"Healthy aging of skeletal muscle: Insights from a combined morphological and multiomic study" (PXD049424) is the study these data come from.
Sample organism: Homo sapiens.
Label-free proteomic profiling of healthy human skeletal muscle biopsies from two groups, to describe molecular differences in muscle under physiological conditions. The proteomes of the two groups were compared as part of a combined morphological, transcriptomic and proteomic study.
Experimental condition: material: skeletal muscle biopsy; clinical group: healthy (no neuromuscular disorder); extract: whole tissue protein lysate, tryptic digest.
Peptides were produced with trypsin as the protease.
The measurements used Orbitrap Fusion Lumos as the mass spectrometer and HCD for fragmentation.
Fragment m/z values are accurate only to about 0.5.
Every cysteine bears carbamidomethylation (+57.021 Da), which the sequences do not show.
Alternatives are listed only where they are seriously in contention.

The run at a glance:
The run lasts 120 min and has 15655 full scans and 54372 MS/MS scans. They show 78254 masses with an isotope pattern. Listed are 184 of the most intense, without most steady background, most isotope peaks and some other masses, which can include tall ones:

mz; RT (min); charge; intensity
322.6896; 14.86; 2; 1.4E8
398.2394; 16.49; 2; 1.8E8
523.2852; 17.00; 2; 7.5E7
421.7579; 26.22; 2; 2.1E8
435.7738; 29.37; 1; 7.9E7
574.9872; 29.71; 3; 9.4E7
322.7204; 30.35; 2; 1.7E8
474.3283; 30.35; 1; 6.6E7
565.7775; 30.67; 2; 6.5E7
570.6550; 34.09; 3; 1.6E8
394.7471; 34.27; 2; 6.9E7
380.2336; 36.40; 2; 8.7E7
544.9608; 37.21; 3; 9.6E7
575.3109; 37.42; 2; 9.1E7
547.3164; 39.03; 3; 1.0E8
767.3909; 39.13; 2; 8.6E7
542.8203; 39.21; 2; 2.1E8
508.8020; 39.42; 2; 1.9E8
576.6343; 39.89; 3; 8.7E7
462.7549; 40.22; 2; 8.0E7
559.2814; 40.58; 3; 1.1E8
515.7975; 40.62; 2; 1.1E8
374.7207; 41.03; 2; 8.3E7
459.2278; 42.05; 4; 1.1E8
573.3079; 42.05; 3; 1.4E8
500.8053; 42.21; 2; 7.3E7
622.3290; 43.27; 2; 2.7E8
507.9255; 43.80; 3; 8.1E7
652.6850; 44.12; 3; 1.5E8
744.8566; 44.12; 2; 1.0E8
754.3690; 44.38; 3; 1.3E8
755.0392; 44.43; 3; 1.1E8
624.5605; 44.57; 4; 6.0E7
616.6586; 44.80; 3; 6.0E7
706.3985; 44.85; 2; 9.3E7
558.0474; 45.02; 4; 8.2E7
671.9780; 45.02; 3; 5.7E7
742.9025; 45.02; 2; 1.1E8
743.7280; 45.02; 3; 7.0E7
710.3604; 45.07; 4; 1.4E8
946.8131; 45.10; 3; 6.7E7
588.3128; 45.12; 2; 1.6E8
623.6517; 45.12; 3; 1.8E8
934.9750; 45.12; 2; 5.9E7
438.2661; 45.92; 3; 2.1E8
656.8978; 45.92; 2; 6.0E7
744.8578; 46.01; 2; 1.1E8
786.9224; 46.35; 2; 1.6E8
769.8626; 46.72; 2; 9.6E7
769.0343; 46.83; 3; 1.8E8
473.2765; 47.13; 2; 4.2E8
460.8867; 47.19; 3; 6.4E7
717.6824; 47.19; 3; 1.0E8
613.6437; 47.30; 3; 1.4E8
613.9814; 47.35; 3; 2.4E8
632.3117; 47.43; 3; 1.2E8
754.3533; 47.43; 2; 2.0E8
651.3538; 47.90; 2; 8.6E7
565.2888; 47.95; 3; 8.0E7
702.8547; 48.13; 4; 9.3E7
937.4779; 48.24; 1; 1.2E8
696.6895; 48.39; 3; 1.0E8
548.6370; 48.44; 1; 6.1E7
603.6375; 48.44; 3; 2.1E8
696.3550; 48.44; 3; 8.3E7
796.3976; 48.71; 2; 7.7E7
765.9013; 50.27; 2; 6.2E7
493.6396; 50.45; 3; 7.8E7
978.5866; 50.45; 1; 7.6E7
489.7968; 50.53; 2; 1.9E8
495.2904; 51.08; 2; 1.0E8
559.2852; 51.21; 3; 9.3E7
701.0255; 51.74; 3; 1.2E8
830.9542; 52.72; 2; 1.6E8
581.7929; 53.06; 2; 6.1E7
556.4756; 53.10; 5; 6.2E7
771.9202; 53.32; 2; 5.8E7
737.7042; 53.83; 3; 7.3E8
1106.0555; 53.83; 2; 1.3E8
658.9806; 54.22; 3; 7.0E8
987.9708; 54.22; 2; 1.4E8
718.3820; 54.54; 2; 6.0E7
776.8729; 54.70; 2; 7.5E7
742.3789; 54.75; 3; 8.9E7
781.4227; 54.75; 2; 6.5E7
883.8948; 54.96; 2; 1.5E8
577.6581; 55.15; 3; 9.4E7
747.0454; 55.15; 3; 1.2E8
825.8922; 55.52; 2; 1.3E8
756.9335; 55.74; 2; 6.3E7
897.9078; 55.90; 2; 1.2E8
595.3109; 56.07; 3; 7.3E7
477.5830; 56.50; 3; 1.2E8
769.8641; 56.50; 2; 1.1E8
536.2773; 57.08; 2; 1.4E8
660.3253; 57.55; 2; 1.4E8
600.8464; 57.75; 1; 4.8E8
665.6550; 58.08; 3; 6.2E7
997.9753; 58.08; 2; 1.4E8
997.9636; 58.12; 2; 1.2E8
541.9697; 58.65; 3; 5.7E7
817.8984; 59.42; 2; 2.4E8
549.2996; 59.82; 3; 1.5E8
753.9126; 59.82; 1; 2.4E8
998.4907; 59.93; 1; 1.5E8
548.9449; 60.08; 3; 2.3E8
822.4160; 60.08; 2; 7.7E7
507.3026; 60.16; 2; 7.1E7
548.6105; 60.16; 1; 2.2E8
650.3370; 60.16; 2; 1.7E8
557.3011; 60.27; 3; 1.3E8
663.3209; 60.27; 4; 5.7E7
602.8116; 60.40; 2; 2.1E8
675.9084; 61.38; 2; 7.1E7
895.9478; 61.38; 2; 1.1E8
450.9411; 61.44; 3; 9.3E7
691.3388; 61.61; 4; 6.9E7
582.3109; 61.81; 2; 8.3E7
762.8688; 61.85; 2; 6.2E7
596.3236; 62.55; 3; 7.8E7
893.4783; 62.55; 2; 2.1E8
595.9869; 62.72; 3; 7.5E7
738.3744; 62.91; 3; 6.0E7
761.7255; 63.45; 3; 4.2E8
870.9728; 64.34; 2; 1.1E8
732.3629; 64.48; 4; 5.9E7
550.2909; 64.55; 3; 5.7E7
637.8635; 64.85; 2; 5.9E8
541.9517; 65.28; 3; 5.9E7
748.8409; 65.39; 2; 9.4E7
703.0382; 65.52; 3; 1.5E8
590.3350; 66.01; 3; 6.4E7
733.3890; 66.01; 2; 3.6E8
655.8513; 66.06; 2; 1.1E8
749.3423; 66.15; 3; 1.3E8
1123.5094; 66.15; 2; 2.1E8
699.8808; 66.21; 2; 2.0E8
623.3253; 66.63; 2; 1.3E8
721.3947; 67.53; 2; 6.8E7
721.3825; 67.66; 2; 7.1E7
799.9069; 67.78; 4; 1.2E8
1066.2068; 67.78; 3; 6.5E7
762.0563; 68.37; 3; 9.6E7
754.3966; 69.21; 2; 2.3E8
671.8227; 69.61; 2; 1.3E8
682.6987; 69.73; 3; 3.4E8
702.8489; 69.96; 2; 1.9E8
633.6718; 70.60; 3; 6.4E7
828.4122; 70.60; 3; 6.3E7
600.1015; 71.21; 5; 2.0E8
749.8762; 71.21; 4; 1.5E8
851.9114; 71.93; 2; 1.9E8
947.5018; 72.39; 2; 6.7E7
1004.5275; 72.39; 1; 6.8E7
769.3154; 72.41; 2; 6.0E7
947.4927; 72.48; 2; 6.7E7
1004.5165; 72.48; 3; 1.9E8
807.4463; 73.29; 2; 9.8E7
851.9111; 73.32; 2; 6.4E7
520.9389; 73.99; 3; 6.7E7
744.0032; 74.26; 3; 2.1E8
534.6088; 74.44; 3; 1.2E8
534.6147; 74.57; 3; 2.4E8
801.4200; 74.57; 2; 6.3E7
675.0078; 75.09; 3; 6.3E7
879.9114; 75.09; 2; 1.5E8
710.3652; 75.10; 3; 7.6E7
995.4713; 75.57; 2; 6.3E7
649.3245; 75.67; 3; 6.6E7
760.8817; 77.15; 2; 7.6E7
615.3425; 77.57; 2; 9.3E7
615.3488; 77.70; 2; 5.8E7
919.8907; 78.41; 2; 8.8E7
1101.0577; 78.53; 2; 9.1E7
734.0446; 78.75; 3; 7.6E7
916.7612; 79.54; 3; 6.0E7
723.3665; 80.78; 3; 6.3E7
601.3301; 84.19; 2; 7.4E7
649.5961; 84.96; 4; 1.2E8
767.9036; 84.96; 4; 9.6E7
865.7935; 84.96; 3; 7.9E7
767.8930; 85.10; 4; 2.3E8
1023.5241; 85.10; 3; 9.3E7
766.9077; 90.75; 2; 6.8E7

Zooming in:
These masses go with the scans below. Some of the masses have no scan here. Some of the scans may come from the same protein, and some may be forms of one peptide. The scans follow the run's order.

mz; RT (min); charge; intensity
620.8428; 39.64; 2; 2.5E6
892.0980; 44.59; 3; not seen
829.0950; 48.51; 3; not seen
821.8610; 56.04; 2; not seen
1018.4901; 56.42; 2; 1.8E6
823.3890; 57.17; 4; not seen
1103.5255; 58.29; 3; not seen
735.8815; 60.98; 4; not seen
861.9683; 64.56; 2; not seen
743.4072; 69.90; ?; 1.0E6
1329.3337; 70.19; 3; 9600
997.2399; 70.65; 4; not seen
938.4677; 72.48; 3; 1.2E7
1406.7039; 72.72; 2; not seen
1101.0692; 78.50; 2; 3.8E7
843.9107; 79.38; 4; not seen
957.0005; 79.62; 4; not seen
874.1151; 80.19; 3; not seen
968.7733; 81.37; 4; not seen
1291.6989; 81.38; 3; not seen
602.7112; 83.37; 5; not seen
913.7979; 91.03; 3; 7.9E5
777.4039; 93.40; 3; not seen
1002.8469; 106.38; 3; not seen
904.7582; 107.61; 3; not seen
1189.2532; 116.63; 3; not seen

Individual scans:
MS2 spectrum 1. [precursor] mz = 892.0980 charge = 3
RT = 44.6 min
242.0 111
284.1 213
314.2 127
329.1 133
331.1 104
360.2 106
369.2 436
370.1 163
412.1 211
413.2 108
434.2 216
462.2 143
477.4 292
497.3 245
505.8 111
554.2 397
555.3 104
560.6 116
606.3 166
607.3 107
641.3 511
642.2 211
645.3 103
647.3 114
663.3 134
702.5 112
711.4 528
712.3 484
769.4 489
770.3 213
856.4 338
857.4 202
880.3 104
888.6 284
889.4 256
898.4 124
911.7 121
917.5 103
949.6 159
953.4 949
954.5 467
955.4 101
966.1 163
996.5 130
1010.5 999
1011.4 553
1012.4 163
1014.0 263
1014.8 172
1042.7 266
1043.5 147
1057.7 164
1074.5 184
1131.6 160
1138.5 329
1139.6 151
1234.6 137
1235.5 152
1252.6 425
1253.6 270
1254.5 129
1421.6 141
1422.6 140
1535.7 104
Peak annotations: 314.2 -> b4 | 369.2 -> y3 | 647.3 -> b7 | 856.4 -> b9-17 | 949.6 -> y18^2 | 1014.0 -> y19^2 | 1057.7 -> y20^2
Sequence: NAAGVFSEPSESTGAITARDEVDPPR picked at isotope +1
Est. probability: 90%

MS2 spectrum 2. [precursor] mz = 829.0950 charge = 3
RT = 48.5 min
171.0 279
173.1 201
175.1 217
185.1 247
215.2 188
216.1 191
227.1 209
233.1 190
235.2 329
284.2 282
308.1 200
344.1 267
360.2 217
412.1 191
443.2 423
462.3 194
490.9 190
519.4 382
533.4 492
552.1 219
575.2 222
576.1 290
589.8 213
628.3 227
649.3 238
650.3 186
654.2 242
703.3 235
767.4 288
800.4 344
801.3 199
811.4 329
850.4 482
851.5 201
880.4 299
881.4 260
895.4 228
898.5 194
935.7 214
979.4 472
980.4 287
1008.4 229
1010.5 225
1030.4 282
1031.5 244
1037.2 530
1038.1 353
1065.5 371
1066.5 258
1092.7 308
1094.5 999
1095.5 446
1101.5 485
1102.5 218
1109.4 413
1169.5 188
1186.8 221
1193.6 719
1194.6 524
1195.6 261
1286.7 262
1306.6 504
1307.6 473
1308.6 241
Peak annotations: 171.0 -> b2 | 284.2 -> b3 | 360.2 -> y3 | 412.1 -> b4 | 443.2 -> y4-18 | 533.4 -> b10^2 | 575.2 -> y5 | 589.8 -> b11^2 | 628.3 -> b6 | 654.2 -> y11^2 | 703.3 -> y6 | 850.4 -> y7 | 851.5 -> y7 13C | 979.4 -> y8 | 980.4 -> y8 13C | 1037.2 -> y18^2 | 1065.5 -> b10 | 1066.5 -> b10 13C | 1094.5 -> y9 | 1095.5 -> y9 13C | 1101.5 -> y19^2 | 1169.5 -> b21^2 | 1193.6 -> y10 | 1194.6 -> y10 13C | 1306.6 -> y11 | 1307.6 -> y11 13C
Sequence: LGIQTDDKGHIIVDEFQNTNVK picked at isotope +1
Est. probability: 85%
From: Glutathione reductase, mitochondrial (GSR, P00390)

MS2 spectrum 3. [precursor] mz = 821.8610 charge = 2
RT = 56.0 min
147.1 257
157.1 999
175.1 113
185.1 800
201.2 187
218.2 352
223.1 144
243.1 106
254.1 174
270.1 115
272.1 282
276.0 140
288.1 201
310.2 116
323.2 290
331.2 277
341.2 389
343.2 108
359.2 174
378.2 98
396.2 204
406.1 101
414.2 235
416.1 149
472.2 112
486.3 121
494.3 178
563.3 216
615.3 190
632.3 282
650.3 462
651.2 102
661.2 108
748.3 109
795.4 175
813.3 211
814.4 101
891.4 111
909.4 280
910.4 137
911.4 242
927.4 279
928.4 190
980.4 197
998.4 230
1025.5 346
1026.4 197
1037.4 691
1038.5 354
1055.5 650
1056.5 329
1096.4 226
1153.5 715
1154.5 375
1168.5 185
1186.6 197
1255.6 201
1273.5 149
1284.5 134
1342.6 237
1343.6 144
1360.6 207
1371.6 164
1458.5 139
Peak annotations: 147.1 -> y1 | 157.1 -> a2 | 185.1 -> b2 | 201.2 -> y2-17 | 218.2 -> y2 | 254.1 -> b3-18 | 272.1 -> b3 | 331.2 -> y3 | 341.2 -> b4-18 | 359.2 -> b4 | 472.2 -> b5-18 | 494.3 -> y4 | 563.3 -> y5-98 | 650.3 -> y6-98 | 651.2 -> y6-98 13C | 661.2 -> y5 | 748.3 -> y6 | 911.4 -> y7 | 927.4 -> y8-98 | 928.4 -> y8-98 13C | 998.4 -> y9-98 | 1025.5 -> y8 | 1026.4 -> y8 13C | 1055.5 -> y10-98 | 1056.5 -> y10-98 13C | 1096.4 -> y9 | 1153.5 -> y10 | 1154.5 -> y10 13C | 1186.6 -> y11-98 | 1273.5 -> y12-98 | 1284.5 -> y11 | 1360.6 -> y13-98 | 1371.6 -> y12 | 1458.5 -> y13
Sequence: ALSSMGANYSS(ph)YLAK
Est. probability: 95%
From: Troponin T, fast skeletal muscle (TNNT3, P45378)

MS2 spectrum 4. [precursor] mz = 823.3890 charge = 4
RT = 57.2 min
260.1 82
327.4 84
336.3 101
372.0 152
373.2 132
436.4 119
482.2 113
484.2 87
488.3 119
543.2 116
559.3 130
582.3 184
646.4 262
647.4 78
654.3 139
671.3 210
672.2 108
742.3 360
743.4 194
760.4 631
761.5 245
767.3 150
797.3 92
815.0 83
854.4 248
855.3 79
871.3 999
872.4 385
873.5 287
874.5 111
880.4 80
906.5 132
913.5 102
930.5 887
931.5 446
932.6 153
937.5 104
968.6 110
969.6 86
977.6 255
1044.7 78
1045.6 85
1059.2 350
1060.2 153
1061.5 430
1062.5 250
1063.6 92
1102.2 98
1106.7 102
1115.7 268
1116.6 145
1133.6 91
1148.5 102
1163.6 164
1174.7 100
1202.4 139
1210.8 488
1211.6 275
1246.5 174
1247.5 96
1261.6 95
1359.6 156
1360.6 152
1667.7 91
Peak annotations: 260.1 -> y2 | 336.3 -> b5^2 | 373.2 -> y3 | 436.4 -> b7^2 | 488.3 -> y4 | 543.2 -> b4 | 559.3 -> y5 | 646.4 -> y6 | 647.4 -> y6 13C | 654.3 -> b5-17 | 671.3 -> b5 | 672.2 -> b5 13C | 742.3 -> b6 | 760.4 -> y7 | 761.5 -> y7 13C | 854.4 -> b7-17 | 855.3 -> b7-17 13C | 871.3 -> b7 | 872.4 -> b7 13C | 873.5 -> y8 | 874.5 -> y8 13C | 913.5 -> y9-17 | 930.5 -> y9 | 931.5 -> y9 13C | 968.6 -> b18-18^2 or b8 | 977.6 -> b18^2 | 1044.7 -> y10-17 | 1059.2 -> b19^2 | 1061.5 -> y10 | 1062.5 -> y10 13C | 1106.7 -> b20-18^2 | 1115.7 -> b20^2 | 1174.7 -> y11 | 1210.8 -> y23^2 | 1667.7 -> b15
Sequence: QREEQAEPD(-h2o)GTEEADKSAYLMGLNSADLLK
Est. probability: 30%
Alternative assignments: QREEQAEPDGTEEAD(-h2o)KSAYLMGLNSADLLK - 20%; QREEQAEPDGT(-h2o)EEADKSAYLMGLNSADLLK - 15%; QREEQAEPDGTE(-h2o)EADKSAYLMGLNSADLLK - 10%
Too few site-determining ions to place the modification firmly.
From: Myosin-7 (MYH7, P12883), if the peptide is right

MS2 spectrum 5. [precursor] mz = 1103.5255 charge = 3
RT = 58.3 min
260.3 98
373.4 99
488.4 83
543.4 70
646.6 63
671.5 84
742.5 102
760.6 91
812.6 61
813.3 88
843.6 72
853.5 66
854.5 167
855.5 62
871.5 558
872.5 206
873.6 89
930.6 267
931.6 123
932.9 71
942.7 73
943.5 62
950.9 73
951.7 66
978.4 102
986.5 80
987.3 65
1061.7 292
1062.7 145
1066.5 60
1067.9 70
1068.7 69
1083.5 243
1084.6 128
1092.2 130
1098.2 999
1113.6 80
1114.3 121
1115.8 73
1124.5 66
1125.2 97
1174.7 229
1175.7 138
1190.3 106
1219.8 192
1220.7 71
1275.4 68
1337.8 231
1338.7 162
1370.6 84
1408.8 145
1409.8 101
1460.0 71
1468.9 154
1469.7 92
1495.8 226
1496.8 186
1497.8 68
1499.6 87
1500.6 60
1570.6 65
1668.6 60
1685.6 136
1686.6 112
Peak annotations: 260.3 -> y2 | 373.4 -> y3 | 488.4 -> y4 | 543.4 -> b4 | 646.6 -> y6 | 742.5 -> b6 or y7-18 | 760.6 -> y7 | 812.6 -> y15^2 | 843.6 -> b15^2 | 853.5 -> b7-18 | 854.5 -> b7-17 | 871.5 -> b7 | 872.5 -> b7 13C | 873.6 -> y8 | 930.6 -> y9 | 931.6 -> y9 13C | 950.9 -> b17^2 | 986.5 -> b18^2 | 1061.7 -> y10 | 1062.7 -> y10 13C | 1066.5 -> b9-17 | 1067.9 -> b19^2 | 1083.5 -> b9 | 1084.6 -> b9 13C | 1113.6 -> y21^2 | 1124.5 -> b20^2 | 1174.7 -> y11 | 1175.7 -> y11 13C | 1190.3 -> b21^2 | 1219.8 -> y23^2 | 1337.8 -> y12 | 1338.7 -> y12 13C | 1370.6 -> b12 | 1408.8 -> y13 | 1409.8 -> y13 13C | 1468.9 -> b27^2 | 1495.8 -> y14 | 1496.8 -> y14 13C | 1499.6 -> b13 | 1500.6 -> b13 13C | 1570.6 -> b14 | 1685.6 -> b15 | 1686.6 -> b15 13C
Sequence: QREEQAEPDGTEEADKSAYLMGLNSADLLK
Est. probability: 99%
From: Myosin-7 (MYH7, P12883)

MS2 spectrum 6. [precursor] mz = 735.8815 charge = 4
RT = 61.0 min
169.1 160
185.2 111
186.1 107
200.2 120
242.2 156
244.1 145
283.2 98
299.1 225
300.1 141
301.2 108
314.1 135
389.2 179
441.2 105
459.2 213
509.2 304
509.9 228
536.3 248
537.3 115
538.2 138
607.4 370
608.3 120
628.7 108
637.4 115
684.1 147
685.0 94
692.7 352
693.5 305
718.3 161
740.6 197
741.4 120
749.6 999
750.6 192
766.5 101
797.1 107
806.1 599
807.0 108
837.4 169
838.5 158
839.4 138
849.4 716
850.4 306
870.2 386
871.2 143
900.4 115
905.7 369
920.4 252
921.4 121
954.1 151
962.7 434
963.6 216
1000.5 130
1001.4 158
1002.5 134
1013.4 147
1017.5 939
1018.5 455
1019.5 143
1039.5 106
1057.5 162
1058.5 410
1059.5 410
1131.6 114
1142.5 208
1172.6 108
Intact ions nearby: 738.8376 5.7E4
Peak annotations: 244.1 -> b2 | 314.1 -> y3-18 | 389.2 -> y4 | 441.2 -> b4-18 | 459.2 -> b4 | 509.2 -> y10^2 | 536.3 -> y5 | 537.3 -> y5 13C | 607.4 -> y6 | 608.3 -> y6 13C | 692.7 -> b13^2 | 718.3 -> y7-18 | 749.6 -> b14^2 | 806.1 -> b15^2 | 849.4 -> y8 | 850.4 -> y8 13C | 870.2 -> b16^2 | 900.4 -> y17^2 | 905.7 -> b17^2 | 920.4 -> y9 | 921.4 -> y9 13C | 962.7 -> b18^2 | 1000.5 -> y10-17 | 1017.5 -> y10 | 1018.5 -> y10 13C | 1131.6 -> y11
Sequence: KDQSPGKGTLEDQIIQANPALEAFGNAK
Est. probability: 99%
From: Myosin-7 (MYH7, P12883)

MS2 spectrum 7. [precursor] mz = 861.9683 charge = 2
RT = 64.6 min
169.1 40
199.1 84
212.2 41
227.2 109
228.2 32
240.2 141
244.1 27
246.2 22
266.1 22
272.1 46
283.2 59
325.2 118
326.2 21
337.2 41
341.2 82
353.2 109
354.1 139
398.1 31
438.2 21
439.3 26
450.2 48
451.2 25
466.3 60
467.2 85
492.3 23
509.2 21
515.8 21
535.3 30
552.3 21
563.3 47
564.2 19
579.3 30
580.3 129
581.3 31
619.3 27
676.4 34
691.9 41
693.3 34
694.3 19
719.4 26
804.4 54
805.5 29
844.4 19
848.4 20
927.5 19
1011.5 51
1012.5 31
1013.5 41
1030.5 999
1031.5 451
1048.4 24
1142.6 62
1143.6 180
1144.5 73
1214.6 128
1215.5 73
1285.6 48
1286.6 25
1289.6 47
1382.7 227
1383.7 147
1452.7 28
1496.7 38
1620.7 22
Peak annotations: 199.1 -> a2 | 227.2 -> b2 | 244.1 -> y2 | 341.2 -> b3 | 438.2 -> b4 | 467.2 -> y8^2 | 492.3 -> b5-17 | 509.2 -> b5 | 515.8 -> y9^2 | 552.3 -> a6 | 563.3 -> b6-17 | 564.2 -> b6-17 13C | 580.3 -> b6 | 581.3 -> b6 13C | 619.3 -> y5 | 676.4 -> b7-17 | 691.9 -> y13^2 | 693.3 -> b7 | 694.3 -> b7 13C | 804.4 -> y7 | 1013.5 -> y9-17 | 1030.5 -> y9 | 1031.5 -> y9 13C | 1143.6 -> y10 | 1144.5 -> y10 13C | 1214.6 -> y11 | 1215.5 -> y11 13C | 1285.6 -> y12 | 1286.6 -> y12 13C | 1382.7 -> y13 | 1383.7 -> y13 13C | 1496.7 -> y14
Sequence: ILNPAAIPEGQFIDS(-h2o)R
Est. probability: 45%
Alternative assignments: ILNPAAIPEGQFID(-h2o)SR - 40%
Too few site-determining ions to place the modification firmly.
From: Myosin-7 (MYH7, P12883)

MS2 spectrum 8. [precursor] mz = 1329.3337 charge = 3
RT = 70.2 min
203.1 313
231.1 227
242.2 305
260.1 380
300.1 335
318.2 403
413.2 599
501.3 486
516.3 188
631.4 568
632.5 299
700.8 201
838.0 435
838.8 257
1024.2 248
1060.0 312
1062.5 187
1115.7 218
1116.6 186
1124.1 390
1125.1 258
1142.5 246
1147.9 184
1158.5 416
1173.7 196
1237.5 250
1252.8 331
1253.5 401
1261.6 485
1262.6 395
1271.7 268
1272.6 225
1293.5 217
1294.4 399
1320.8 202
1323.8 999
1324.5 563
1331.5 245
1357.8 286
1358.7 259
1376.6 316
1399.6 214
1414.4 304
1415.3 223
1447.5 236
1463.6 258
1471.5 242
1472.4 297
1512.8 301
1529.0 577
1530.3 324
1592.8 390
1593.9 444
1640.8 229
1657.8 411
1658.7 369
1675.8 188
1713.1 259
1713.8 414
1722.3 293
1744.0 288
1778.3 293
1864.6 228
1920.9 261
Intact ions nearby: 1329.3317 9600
Peak annotations: 203.1 -> a2 | 231.1 -> b2 | 242.2 -> y2-18 | 260.1 -> y2 | 300.1 -> b3-18 | 318.2 -> b3 | 413.2 -> b4-18 | 501.3 -> y4 | 516.3 -> a5 | 631.4 -> y10^2 | 700.8 -> b12^2 | 1024.2 -> y17^2 | 1060.0 -> y18^2 | 1062.5 -> y27^3 | 1124.1 -> y19^2 | 1158.5 -> b10 | 1173.7 -> y20^2 | 1237.5 -> y21^2 | 1252.8 -> y32^3 | 1261.6 -> y10 | 1262.6 -> y10 13C | 1271.7 -> b11 | 1272.6 -> b11 13C | 1294.4 -> y22^2 | 1376.6 -> y11 | 1399.6 -> b12 | 1414.4 -> y24^2 | 1472.4 -> y25^2 | 1512.8 -> b13 | 1529.0 -> y26^2 | 1640.8 -> b14 | 1657.8 -> y28^2 | 1675.8 -> y14 | 1778.3 -> y30^2
Sequence: MVSLLQEKNDLQLQVQAEQDN(deam)LADAEERCDQLIK
Est. probability: 35%
Alternative assignments: MVSLLQEKNDLQLQVQAEQDNLADAEERCDQLIK picked at isotope +1 - 30%; MVSLLQEKNDLQLQVQAEQ(deam)DNLADAEERCDQLIK - 15%; MVSLLQEKNDLQLQVQ(deam)AEQDNLADAEERCDQLIK - 5%
From: Myosin-7 (MYH7, P12883)

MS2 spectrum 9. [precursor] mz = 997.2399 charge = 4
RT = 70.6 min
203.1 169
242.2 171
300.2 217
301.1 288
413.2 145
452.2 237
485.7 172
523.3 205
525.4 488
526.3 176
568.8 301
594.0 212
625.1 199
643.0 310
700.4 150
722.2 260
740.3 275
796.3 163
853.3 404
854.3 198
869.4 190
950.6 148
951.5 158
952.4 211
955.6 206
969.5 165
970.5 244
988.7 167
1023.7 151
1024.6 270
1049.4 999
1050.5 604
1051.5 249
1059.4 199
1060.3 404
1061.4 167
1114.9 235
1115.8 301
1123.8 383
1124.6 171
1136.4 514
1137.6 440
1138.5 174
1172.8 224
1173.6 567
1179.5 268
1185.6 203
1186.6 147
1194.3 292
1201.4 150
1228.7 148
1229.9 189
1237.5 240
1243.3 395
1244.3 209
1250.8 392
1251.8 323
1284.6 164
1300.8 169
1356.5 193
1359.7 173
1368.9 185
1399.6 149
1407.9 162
Peak annotations: 203.1 -> a2 | 242.2 -> y2-18 | 300.2 -> b3-18 | 413.2 -> b4-18 | 700.4 -> b12^2 | 970.5 -> b17^2 | 1059.4 -> y18^2 | 1123.8 -> y19^2 | 1173.6 -> y20^2 | 1228.7 -> y21-18^2 | 1237.5 -> y21^2 | 1243.3 -> b32^3 | 1359.7 -> y11-17 | 1399.6 -> b12
Sequence: MVSLLQEKNDLQLQVQ(deam)AEQDNLADAEERCDQLIK
Est. probability: 30%
Alternative assignments: MVSLLQEKNDLQLQVQAEQDN(deam)LADAEERCDQLIK - 20%; MVSLLQEKNDLQLQVQAEQ(deam)DNLADAEERCDQLIK - 10%; MVSLLQEKNDLQLQ(deam)VQAEQDNLADAEERCDQLIK - 5%
Too few site-determining ions to place the modification firmly.
From: Myosin-7 (MYH7, P12883), if the peptide is right

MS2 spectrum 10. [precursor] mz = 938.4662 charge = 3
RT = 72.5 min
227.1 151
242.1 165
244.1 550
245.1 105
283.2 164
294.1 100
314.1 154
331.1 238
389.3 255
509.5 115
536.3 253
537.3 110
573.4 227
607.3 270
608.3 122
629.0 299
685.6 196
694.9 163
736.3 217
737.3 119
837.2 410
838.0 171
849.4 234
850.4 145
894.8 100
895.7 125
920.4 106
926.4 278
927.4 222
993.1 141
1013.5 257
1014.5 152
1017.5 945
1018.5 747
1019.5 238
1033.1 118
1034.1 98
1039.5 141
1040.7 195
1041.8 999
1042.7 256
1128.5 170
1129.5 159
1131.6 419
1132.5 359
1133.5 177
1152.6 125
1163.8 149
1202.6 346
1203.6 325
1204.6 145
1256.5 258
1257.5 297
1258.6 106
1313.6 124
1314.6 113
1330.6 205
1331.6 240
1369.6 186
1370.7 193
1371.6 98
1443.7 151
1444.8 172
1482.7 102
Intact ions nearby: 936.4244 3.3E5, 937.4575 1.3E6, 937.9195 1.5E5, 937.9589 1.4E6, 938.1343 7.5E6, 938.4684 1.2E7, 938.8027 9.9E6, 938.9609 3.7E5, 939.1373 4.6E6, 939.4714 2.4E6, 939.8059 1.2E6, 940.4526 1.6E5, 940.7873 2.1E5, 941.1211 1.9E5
Compared with scan 6, this peptide measures about 127.12 Da lighter. Recurring here: that scan's y4, y5, y6, y8, y9, y10 and y10^2. Moved by the same mass, divided by the ion's charge: scan 6's b13^2 to 629.0 (b12^2 here), b14^2 to 685.6 (b13^2 here).
Peak annotations: 227.1 -> b2-17 | 244.1 -> b2 | 314.1 -> y3-18 or b3-17 | 331.1 -> b3 | 389.3 -> y4 | 509.5 -> y10^2 | 536.3 -> y5 | 537.3 -> y5 13C | 607.3 -> y6 | 608.3 -> y6 13C | 629.0 -> b12^2 | 685.6 -> b13^2 | 736.3 -> y7 | 737.3 -> y7 13C | 849.4 -> y8 | 850.4 -> y8 13C | 920.4 -> y9 | 1013.5 -> b10 | 1014.5 -> b10 13C | 1017.5 -> y10 | 1018.5 -> y10 13C | 1039.5 -> b20^2 | 1128.5 -> b11 | 1132.5 -> y11 | 1133.5 -> y11 13C | 1203.6 -> y12 | 1204.6 -> y12 13C | 1256.5 -> b12 | 1331.6 -> y13 | 1369.6 -> b13 | 1370.7 -> b13 13C | 1444.8 -> y14 | 1482.7 -> b14
Sequence: DQSPGKGTLEDQIIQAN(deam)PALEAFGNAK
Est. probability: 70%
Alternative assignments: DQSPGKGTLEDQIIQ(deam)ANPALEAFGNAK - 20%
Too few site-determining ions to place the modification firmly.
From: Myosin-7 (MYH7, P12883)

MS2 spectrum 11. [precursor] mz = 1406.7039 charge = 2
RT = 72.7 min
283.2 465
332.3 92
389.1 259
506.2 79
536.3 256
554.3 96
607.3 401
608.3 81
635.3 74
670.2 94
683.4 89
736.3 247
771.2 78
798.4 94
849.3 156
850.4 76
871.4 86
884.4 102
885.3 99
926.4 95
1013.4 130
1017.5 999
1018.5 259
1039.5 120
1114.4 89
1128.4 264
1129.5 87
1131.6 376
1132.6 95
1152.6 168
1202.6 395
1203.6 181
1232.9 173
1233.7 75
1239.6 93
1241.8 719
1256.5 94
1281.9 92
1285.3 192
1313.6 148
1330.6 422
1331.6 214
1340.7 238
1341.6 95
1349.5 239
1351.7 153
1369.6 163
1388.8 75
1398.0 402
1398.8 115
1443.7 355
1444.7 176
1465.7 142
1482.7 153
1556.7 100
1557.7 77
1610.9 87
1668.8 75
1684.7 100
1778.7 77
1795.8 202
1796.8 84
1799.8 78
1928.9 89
Relative to scan 6, this peptide measures about 128.10 Da lighter. Recurring here: scan 6's y4, y5, y6, y8, y10 and y11.
Peak annotations: 332.3 -> y3 | 389.1 -> y4 | 536.3 -> y5 | 607.3 -> y6 | 608.3 -> y6 13C | 670.2 -> b7 | 736.3 -> y7 | 771.2 -> b8 | 849.3 -> y8 | 850.4 -> y8 13C | 884.4 -> b9 | 1013.4 -> b10 | 1017.5 -> y10 | 1018.5 -> y10 13C | 1114.4 -> y11-17 | 1128.4 -> b11 | 1129.5 -> b11 13C | 1131.6 -> y11 | 1132.6 -> y11 13C | 1202.6 -> y12 | 1203.6 -> y12 13C | 1239.6 -> b12-17 | 1241.8 -> y24^2 | 1256.5 -> b12 | 1285.3 -> y25^2 | 1313.6 -> y13-17 | 1330.6 -> y13 | 1331.6 -> y13 13C | 1369.6 -> b13 | 1398.0 -> prec-18^2 | 1443.7 -> y14 | 1444.7 -> y14 13C | 1465.7 -> b14-17 | 1482.7 -> b14 | 1556.7 -> y15 | 1557.7 -> y15 13C | 1610.9 -> b15 | 1684.7 -> y16 | 1778.7 -> b17-17 | 1795.8 -> b17 | 1796.8 -> b17 13C | 1799.8 -> y17 | 1928.9 -> y18
Sequence: DQSPGKGTLEDQIIQANPALEAFGNAK
Est. probability: 99%
From: Myosin-7 (MYH7, P12883)

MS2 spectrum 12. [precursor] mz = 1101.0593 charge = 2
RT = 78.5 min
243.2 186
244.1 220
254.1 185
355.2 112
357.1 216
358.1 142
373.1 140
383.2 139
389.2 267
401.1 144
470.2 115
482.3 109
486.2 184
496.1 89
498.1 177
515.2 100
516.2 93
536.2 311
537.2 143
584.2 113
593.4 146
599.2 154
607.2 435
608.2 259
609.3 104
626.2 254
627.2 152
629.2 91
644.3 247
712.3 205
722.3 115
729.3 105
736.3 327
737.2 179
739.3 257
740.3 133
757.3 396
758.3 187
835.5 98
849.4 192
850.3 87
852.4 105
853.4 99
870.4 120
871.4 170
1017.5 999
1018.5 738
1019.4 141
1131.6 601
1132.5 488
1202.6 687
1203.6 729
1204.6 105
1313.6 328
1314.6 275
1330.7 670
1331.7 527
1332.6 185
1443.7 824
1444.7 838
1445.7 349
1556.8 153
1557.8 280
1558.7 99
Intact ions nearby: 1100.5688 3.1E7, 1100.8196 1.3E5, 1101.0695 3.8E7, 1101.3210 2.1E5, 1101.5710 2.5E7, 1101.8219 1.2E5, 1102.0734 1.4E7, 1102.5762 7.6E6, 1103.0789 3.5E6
Relative to scan 11, the neutral mass is about 611.29 Da lighter. Recurring here: that scan's y4, y5, y6, y7, y8 and y10.
Peak annotations: 244.1 -> a3 | 254.1 -> b3-18 | 373.1 -> a4 | 383.2 -> b4-18 | 389.2 -> y4 | 401.1 -> b4 | 498.1 -> b5-18 | 516.2 -> b5 | 536.2 -> y5 | 537.2 -> y5 13C | 593.4 -> y12-18^2 | 607.2 -> y6 | 626.2 -> b6-18 | 644.3 -> b6 | 729.3 -> a7 | 736.3 -> y7 | 737.2 -> y7 13C | 739.3 -> b7-18 | 757.3 -> b7 | 758.3 -> b7 13C | 849.4 -> y8 | 850.3 -> y8 13C | 852.4 -> b8-18 | 870.4 -> b8 | 1017.5 -> y10 | 1018.5 -> y10 13C | 1132.5 -> y11 | 1203.6 -> y12 | 1204.6 -> y12 13C | 1331.7 -> y13 | 1332.6 -> y13 13C | 1444.7 -> y14 | 1445.7 -> y14 13C | 1557.8 -> y15 | 1558.7 -> y15 13C
Sequence: GTLEDQIIQAN(deam)PALEAFGNAK
Est. probability: 85%
Alternative assignments: GTLEDQIIQ(deam)ANPALEAFGNAK - 10%
Too few site-determining ions to place the modification firmly.
From: Myosin-7 (MYH7, P12883) (or a close relative)

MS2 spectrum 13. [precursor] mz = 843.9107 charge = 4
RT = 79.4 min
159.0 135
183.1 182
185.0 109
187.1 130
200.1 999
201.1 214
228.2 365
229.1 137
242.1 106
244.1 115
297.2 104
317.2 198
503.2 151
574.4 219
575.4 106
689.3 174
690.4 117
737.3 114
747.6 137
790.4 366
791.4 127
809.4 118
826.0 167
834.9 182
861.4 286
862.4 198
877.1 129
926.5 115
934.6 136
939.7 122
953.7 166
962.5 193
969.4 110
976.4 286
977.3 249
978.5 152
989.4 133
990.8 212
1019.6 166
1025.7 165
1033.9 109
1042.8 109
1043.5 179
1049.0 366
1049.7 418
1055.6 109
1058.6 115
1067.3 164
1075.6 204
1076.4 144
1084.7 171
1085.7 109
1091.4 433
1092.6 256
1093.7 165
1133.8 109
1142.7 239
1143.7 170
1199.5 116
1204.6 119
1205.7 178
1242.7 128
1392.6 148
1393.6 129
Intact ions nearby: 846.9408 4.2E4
Peak annotations: 159.0 -> immonium W | 200.1 -> a2 | 228.2 -> b2 | 297.2 -> b3-18 | 317.2 -> y3 | 503.2 -> y4 | 574.4 -> y5 | 575.4 -> y5 13C | 689.3 -> y6 | 790.4 -> y7 | 791.4 -> y7 13C | 861.4 -> y8 | 862.4 -> y8 13C | 926.5 -> b16^2 | 939.7 -> y25^3 | 976.4 -> y9 | 1033.9 -> b18^2 | 1049.0 -> y28^3 | 1075.6 -> b19-18^2 | 1084.7 -> b19^2 | 1091.4 -> y10 | 1092.6 -> y10 13C | 1204.6 -> y11 | 1392.6 -> y13 | 1393.6 -> y13 13C
Sequence: NLSQILSDREEIAHNMQSTLDDATDAWGIK picked at isotope +1
Est. probability: 90%
From: Stomatin (STOM, P27105)

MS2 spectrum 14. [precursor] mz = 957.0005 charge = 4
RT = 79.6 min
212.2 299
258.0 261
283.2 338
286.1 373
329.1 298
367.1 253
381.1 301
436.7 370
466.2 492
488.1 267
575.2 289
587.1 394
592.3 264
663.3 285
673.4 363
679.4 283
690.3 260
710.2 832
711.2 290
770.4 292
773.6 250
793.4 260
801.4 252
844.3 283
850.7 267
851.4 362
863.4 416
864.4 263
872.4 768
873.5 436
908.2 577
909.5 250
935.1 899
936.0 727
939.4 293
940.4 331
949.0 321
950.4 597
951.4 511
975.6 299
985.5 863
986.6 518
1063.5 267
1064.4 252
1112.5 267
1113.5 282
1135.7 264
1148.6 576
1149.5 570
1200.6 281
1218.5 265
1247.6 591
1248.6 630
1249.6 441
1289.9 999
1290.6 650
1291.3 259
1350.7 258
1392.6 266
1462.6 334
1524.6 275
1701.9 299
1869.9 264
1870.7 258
Peak annotations: 436.7 -> b9^2 | 575.2 -> y5 | 592.3 -> y11^2 | 673.4 -> b7 | 801.4 -> b8 | 872.4 -> b9 | 873.5 -> b9 13C | 935.1 -> y18^2 | 975.6 -> y9 | 985.5 -> b10 | 986.6 -> b10 13C | 1063.5 -> b21^2 | 1112.5 -> y10 | 1113.5 -> y32^3 | 1148.6 -> b11 | 1247.6 -> b12 | 1248.6 -> b25^2 | 1289.9 -> y25^2
Sequence: KGSITSVQAIYVPADDLTD(-h2o)PAPATTFAHLDATTVLSR
Est. probability: 10%
Alternative assignments: KGSITSVQAIYVPADD(-h2o)LTDPAPATTFAHLDATTVLSR - 10%; KGSITSVQAIYVPAD(-h2o)DLTDPAPATTFAHLDATTVLSR - 10%; KGSITSVQAIYVPADDLT(-h2o)DPAPATTFAHLDATTVLSR - 5%
Too few site-determining ions to place the modification firmly.
From: ATP synthase F(1) complex subunit beta, mitochondrial (ATP5F1B, P06576), if the peptide is right

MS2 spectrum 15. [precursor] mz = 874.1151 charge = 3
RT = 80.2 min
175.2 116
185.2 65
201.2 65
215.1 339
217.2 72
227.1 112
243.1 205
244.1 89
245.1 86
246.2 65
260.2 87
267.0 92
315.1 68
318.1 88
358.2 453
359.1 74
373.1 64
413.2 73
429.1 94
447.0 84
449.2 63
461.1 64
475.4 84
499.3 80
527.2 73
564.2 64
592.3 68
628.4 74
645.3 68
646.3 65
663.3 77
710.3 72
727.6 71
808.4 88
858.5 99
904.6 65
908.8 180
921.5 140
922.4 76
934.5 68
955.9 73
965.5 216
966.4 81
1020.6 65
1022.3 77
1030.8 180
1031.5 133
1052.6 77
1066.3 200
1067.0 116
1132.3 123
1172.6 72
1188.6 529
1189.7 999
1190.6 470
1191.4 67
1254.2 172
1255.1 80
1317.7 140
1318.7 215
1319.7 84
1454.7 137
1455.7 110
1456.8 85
Peak annotations: nothing assigned
Sequence: no peptide assigned

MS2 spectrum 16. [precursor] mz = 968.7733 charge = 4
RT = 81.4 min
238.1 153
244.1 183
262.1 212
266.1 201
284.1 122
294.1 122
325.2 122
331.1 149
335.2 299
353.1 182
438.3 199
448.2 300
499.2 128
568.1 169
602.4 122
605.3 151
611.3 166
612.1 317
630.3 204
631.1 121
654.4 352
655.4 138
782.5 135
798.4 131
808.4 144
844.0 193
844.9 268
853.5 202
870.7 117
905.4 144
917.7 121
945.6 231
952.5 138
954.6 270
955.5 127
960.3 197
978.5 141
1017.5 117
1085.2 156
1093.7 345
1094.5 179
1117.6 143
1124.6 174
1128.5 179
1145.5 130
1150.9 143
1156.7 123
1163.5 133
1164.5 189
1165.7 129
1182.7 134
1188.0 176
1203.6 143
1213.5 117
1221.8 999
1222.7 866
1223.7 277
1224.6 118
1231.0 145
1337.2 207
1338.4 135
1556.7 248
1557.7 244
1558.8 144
Peak annotations: 238.1 -> b3-18 | 244.1 -> y2 | 325.2 -> b4-18 | 331.1 -> y3 | 499.2 -> b6-18 | 630.3 -> b7 | 654.4 -> y6 | 655.4 -> y6 13C | 782.5 -> y7 | 798.4 -> b9 | 844.0 -> y17^2 | 853.5 -> y8 | 954.6 -> y9 | 955.5 -> y9 13C | 1093.7 -> b22^2 | 1124.6 -> y11 | 1203.6 -> y12-18 | 1221.8 -> y12 | 1222.7 -> y12 13C
Sequence: SPASSSLPAFLPTTHSPPGPQQPPASLPGLTAQPLLSPK
Est. probability: 90%
From: Tensin-1 (TNS1, Q9HBL0)

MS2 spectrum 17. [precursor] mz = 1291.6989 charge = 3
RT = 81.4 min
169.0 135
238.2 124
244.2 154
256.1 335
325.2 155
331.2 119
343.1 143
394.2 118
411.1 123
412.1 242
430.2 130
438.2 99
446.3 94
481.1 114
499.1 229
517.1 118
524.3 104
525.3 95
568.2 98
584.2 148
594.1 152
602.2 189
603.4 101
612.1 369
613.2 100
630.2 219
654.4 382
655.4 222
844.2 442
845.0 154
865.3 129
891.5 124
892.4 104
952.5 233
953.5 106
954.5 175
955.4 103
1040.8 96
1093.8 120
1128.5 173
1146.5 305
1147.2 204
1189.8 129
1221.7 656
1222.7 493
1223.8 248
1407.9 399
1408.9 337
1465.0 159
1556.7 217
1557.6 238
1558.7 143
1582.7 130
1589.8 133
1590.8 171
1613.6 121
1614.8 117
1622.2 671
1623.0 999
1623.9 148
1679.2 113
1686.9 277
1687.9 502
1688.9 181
Peak annotations: 244.2 -> y2 | 256.1 -> b3 | 331.2 -> y3 | 343.1 -> b4 | 412.1 -> b5-18 | 430.2 -> b5 | 499.1 -> b6-18 | 517.1 -> b6 | 630.2 -> b7 | 654.4 -> y6 | 844.2 -> y17^2 | 954.5 -> y9 | 955.4 -> y9 13C | 1093.8 -> b22^2 | 1146.5 -> y23^2 | 1189.8 -> y24^2 | 1221.7 -> y12 | 1222.7 -> y12 13C | 1407.9 -> y28^2 | 1589.8 -> y16 | 1622.2 -> y32^2 | 1686.9 -> y17
Sequence: SPASSSLPAFLPTTHSPPGPQQPPASLPGLTAQPLLSPK picked at isotope +1
Est. probability: 85%
From: Tensin-1 (TNS1, Q9HBL0)

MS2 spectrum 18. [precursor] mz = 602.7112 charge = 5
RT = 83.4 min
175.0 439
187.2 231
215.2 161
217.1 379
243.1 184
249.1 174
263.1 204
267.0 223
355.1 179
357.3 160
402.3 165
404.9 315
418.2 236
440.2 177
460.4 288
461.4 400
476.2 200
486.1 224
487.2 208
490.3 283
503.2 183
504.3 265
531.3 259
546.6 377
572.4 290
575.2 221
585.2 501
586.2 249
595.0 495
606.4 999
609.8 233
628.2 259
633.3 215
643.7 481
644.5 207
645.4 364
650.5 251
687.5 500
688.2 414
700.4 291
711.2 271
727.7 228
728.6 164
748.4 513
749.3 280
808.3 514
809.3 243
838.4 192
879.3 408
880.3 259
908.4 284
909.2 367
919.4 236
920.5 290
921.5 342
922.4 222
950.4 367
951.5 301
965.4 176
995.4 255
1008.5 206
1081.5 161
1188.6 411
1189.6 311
Peak annotations: 175.0 -> y1 | 263.1 -> b2 | 404.9 -> y6^2 | 418.2 -> y3 | 440.2 -> b7^2 | 461.4 -> y7^2 | 476.2 -> b8^2 or a4 | 504.3 -> b4 | 531.3 -> y4 | 572.4 -> y14^3 | 595.0 -> y10^2 | 633.3 -> b5 | 643.7 -> y16^3 | 645.4 -> y5 | 687.5 -> y17^3 | 711.2 -> y18^3 | 727.7 -> y12^2 | 748.4 -> b6 | 749.3 -> b6 13C | 808.3 -> y6 | 809.3 -> y6 13C | 838.4 -> b14-17^2 or b14-18^2 | 879.3 -> b7 | 880.3 -> b7 13C | 908.4 -> y15^2 | 921.5 -> y7 | 950.4 -> b8 | 965.4 -> y16^2 | 995.4 -> b17^2 | 1081.5 -> b9 | 1188.6 -> y10 | 1189.6 -> y10 13C
Sequence: FDKIEDMAMLTFLHEPAVLYNLKDR
Est. probability: 99%
From: Myosin-7 (MYH7, P12883)

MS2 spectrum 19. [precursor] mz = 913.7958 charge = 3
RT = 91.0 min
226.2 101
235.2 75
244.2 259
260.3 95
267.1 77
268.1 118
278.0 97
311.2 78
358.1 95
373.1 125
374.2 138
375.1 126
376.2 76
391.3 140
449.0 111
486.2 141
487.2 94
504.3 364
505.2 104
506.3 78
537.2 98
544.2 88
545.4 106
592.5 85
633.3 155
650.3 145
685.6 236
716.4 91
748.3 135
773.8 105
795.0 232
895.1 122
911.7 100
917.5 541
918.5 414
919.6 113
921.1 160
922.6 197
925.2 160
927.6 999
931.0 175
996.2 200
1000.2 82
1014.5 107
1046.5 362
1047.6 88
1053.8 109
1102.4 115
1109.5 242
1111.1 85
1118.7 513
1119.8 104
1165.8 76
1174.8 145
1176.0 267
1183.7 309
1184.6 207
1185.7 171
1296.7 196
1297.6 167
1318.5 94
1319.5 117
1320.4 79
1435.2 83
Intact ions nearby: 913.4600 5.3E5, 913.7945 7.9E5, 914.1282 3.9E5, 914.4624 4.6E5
Peak annotations: nothing assigned
Sequence: unidentified

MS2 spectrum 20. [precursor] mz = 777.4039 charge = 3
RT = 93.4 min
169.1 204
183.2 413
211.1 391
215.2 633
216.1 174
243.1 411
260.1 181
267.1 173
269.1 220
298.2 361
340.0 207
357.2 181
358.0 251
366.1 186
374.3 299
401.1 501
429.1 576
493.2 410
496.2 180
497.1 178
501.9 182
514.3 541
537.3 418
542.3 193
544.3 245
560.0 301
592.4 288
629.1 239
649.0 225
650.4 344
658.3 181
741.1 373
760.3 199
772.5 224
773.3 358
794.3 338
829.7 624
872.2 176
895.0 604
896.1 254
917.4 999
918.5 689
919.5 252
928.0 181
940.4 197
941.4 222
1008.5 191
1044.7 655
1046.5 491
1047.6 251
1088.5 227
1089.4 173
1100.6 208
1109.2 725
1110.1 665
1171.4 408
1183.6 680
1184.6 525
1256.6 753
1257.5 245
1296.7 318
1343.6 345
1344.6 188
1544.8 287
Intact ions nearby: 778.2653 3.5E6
Peak annotations: 215.2 -> a2 | 243.1 -> b2 | 260.1 -> y2 | 269.1 -> y4^2 | 340.0 -> b3 | 357.2 -> y3-17 | 374.3 -> y3 | 537.3 -> y4 | 542.3 -> b5 | 592.4 -> y10^2 | 649.0 -> y11^2 | 650.4 -> y5 | 773.3 -> y13^2 | 829.7 -> y14^2 | 895.0 -> y15^2 | 917.4 -> y8 | 918.5 -> y8 13C | 1044.7 -> y18^2 | 1046.5 -> y9 | 1047.6 -> y9 13C | 1109.2 -> y19^2 | 1183.6 -> y10 | 1184.6 -> y10 13C | 1296.7 -> y11 | 1544.8 -> y13
Sequence: IED(-h2o)MAMLTFLHEPAVLYNLK
Est. probability: 80%
From: Myosin-7 (MYH7, P12883), if the peptide is right

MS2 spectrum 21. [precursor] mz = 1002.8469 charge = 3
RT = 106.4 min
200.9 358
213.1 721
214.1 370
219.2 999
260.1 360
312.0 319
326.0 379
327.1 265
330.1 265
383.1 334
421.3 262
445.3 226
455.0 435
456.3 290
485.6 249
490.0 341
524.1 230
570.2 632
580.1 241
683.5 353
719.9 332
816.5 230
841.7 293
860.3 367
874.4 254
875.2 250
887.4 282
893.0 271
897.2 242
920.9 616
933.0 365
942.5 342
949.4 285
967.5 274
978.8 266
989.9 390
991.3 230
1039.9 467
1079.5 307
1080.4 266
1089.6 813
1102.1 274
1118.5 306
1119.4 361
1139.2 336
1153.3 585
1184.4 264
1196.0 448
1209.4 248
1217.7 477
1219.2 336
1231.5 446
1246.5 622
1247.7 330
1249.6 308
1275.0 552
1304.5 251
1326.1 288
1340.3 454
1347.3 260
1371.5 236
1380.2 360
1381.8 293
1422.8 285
Peak annotations: 219.2 -> a2 | 260.1 -> y2 | 490.0 -> y4 | 816.5 -> b7 | 860.3 -> y8 | 989.9 -> y17^2 | 1102.1 -> b19^2 | 1118.5 -> y10 | 1153.3 -> y20^2 | 1217.7 -> y21^2 | 1246.5 -> y11 | 1247.7 -> y11 13C | 1371.5 -> y24-18^2 or y24-17^2 | 1380.2 -> y24^2
Sequence: FVPDLEDIVNFEELVKEEGLAEETLK picked at isotope +1
Est. probability: 90%
From: WASH complex subunit 4 (WASHC4, Q2M389)

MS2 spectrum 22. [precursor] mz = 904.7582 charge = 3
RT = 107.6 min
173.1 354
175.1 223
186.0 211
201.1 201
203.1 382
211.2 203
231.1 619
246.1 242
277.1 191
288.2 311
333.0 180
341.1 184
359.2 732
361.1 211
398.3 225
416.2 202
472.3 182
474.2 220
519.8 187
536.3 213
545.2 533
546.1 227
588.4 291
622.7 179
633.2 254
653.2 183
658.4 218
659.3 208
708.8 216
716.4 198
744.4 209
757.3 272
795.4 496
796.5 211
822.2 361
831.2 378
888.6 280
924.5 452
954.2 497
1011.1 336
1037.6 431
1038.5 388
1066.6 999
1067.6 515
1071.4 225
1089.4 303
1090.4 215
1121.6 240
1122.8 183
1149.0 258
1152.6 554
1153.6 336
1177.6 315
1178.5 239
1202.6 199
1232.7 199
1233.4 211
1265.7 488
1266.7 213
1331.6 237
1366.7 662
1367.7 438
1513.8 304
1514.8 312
Peak annotations: 175.1 -> y1 | 203.1 -> a2 | 231.1 -> b2 | 288.2 -> y2 | 341.1 -> b3-18 | 359.2 -> y3 | 398.3 -> y7^2 | 416.2 -> b4 | 474.2 -> y4 | 545.2 -> y5 | 546.1 -> y5 13C | 633.2 -> y11^2 | 658.4 -> y6 | 757.3 -> y13^2 | 795.4 -> y7 | 796.5 -> y7 13C | 831.2 -> y14^2 | 888.6 -> y15^2 | 924.5 -> y8 | 954.2 -> y16^2 | 1011.1 -> y17^2 | 1037.6 -> y9 | 1149.0 -> y19^2 | 1152.6 -> y10 | 1153.6 -> y10 13C | 1177.6 -> b20^2 or y20^2 | 1232.7 -> y21-18^2 | 1265.7 -> y11 | 1266.7 -> y11 13C | 1366.7 -> y12 | 1367.7 -> y12 13C | 1513.8 -> y13 | 1514.8 -> y13 13C
Sequence: TEQGFENMDFFTLDLEHIADALR
Est. probability: 99%
From: E3 ubiquitin-protein ligase TRIM63 (TRIM63, Q969Q1)

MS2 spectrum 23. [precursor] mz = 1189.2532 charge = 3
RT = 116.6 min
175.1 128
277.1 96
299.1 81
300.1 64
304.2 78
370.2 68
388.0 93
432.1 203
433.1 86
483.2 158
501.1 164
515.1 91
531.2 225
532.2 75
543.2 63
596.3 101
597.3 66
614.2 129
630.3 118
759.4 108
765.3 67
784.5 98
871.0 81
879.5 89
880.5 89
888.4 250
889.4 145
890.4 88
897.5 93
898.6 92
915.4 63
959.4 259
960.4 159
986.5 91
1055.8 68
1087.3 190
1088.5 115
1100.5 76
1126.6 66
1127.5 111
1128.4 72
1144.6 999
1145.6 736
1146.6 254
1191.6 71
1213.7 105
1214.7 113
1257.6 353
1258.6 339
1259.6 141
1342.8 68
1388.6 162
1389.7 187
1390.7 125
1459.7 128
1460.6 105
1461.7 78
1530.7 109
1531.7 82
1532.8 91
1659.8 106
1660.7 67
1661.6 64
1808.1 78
Peak annotations: 175.1 -> y1 | 304.2 -> y2 | 370.2 -> b5-18 | 388.0 -> b5 | 432.1 -> y3 | 483.2 -> b6-18 | 501.1 -> b6 | 531.2 -> y4 | 532.2 -> y4 13C | 596.3 -> b7-18 | 614.2 -> b7 | 630.3 -> y5 | 759.4 -> y6 | 784.5 -> b9-18 | 871.0 -> b18-18^2 | 888.4 -> y7 | 889.4 -> y7 13C | 897.5 -> b10-18 | 915.4 -> b10 | 959.4 -> y8 | 960.4 -> y8 13C | 986.5 -> b11 | 1087.3 -> y9 | 1100.5 -> b12 | 1126.6 -> y10-18 | 1127.5 -> y10-17 | 1128.4 -> y10-17 13C | 1144.6 -> y10 | 1145.6 -> y10 13C | 1213.7 -> b13 | 1257.6 -> y11 | 1258.6 -> y11 13C | 1342.8 -> b14 | 1388.6 -> y12 | 1459.7 -> y13 | 1460.6 -> y13 13C | 1530.7 -> y14 | 1531.7 -> y14 13C | 1532.8 -> y28^2 | 1659.8 -> y15 | 1660.7 -> y15 13C
Sequence: ASGATILSTLANLEGEETFEAAMLGQAEEVVQER picked at isotope +1
Est. probability: 90%
From: T-complex protein 1 subunit alpha (TCP1, P17987)

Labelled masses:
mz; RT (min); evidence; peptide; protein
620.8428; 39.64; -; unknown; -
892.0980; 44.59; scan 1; NAAGVFSEPSESTGAITARDEVDPPR picked at isotope +1; -
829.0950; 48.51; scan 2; LGIQTDDKGHIIVDEFQNTNVK picked at isotope +1; GSR
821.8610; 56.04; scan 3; ALSSMGANYSS(ph)YLAK; TNNT3
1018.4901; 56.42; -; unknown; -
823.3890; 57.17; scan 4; QREEQAEPD(-h2o)GTEEADKSAYLMGLNSADLLK (only a guess); MYH7, if the peptide is right
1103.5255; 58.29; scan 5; QREEQAEPDGTEEADKSAYLMGLNSADLLK; MYH7
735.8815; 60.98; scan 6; KDQSPGKGTLEDQIIQANPALEAFGNAK; MYH7
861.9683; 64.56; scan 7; ILNPAAIPEGQFIDS(-h2o)R (site uncertain); MYH7
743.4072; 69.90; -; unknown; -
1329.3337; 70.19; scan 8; MVSLLQEKNDLQLQVQAEQDN(deam)LADAEERCDQLIK (modification uncertain); MYH7
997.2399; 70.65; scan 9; MVSLLQEKNDLQLQVQ(deam)AEQDNLADAEERCDQLIK (only a guess); MYH7, if the peptide is right
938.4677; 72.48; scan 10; DQSPGKGTLEDQIIQAN(deam)PALEAFGNAK (site uncertain); MYH7
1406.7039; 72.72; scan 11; DQSPGKGTLEDQIIQANPALEAFGNAK; MYH7
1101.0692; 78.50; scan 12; GTLEDQIIQAN(deam)PALEAFGNAK (site uncertain); MYH7 (or a close relative)
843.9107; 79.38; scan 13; NLSQILSDREEIAHNMQSTLDDATDAWGIK picked at isotope +1; STOM
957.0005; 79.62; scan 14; KGSITSVQAIYVPADDLTD(-h2o)PAPATTFAHLDATTVLSR (only a guess); ATP5F1B, if the peptide is right
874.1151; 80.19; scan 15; unknown; -
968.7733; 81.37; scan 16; SPASSSLPAFLPTTHSPPGPQQPPASLPGLTAQPLLSPK; TNS1
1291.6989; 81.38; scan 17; SPASSSLPAFLPTTHSPPGPQQPPASLPGLTAQPLLSPK picked at isotope +1; TNS1
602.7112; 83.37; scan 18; FDKIEDMAMLTFLHEPAVLYNLKDR; MYH7
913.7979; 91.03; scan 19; unknown; -
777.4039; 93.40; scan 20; IED(-h2o)MAMLTFLHEPAVLYNLK (uncertain); MYH7, if the peptide is right
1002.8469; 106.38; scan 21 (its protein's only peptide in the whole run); FVPDLEDIVNFEELVKEEGLAEETLK picked at isotope +1; WASHC4 (rests on one peptide)
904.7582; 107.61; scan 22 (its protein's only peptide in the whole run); TEQGFENMDFFTLDLEHIADALR; TRIM63 (rests on one peptide)
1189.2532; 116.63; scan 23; ASGATILSTLANLEGEETFEAAMLGQAEEVVQER picked at isotope +1; TCP1

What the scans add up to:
- Scans 5, 6, 7, 8, 10, 11, 12 and 18: 7 peptides of Myosin-7 (MYH7, P12883). These scans cover residues 84-108, 207-234, 368-397, 724-739 and 877-910 of its 1935 residues. 1 of the peptides could also come from a close relative. Scans 4, 9 and 20 may belong here too.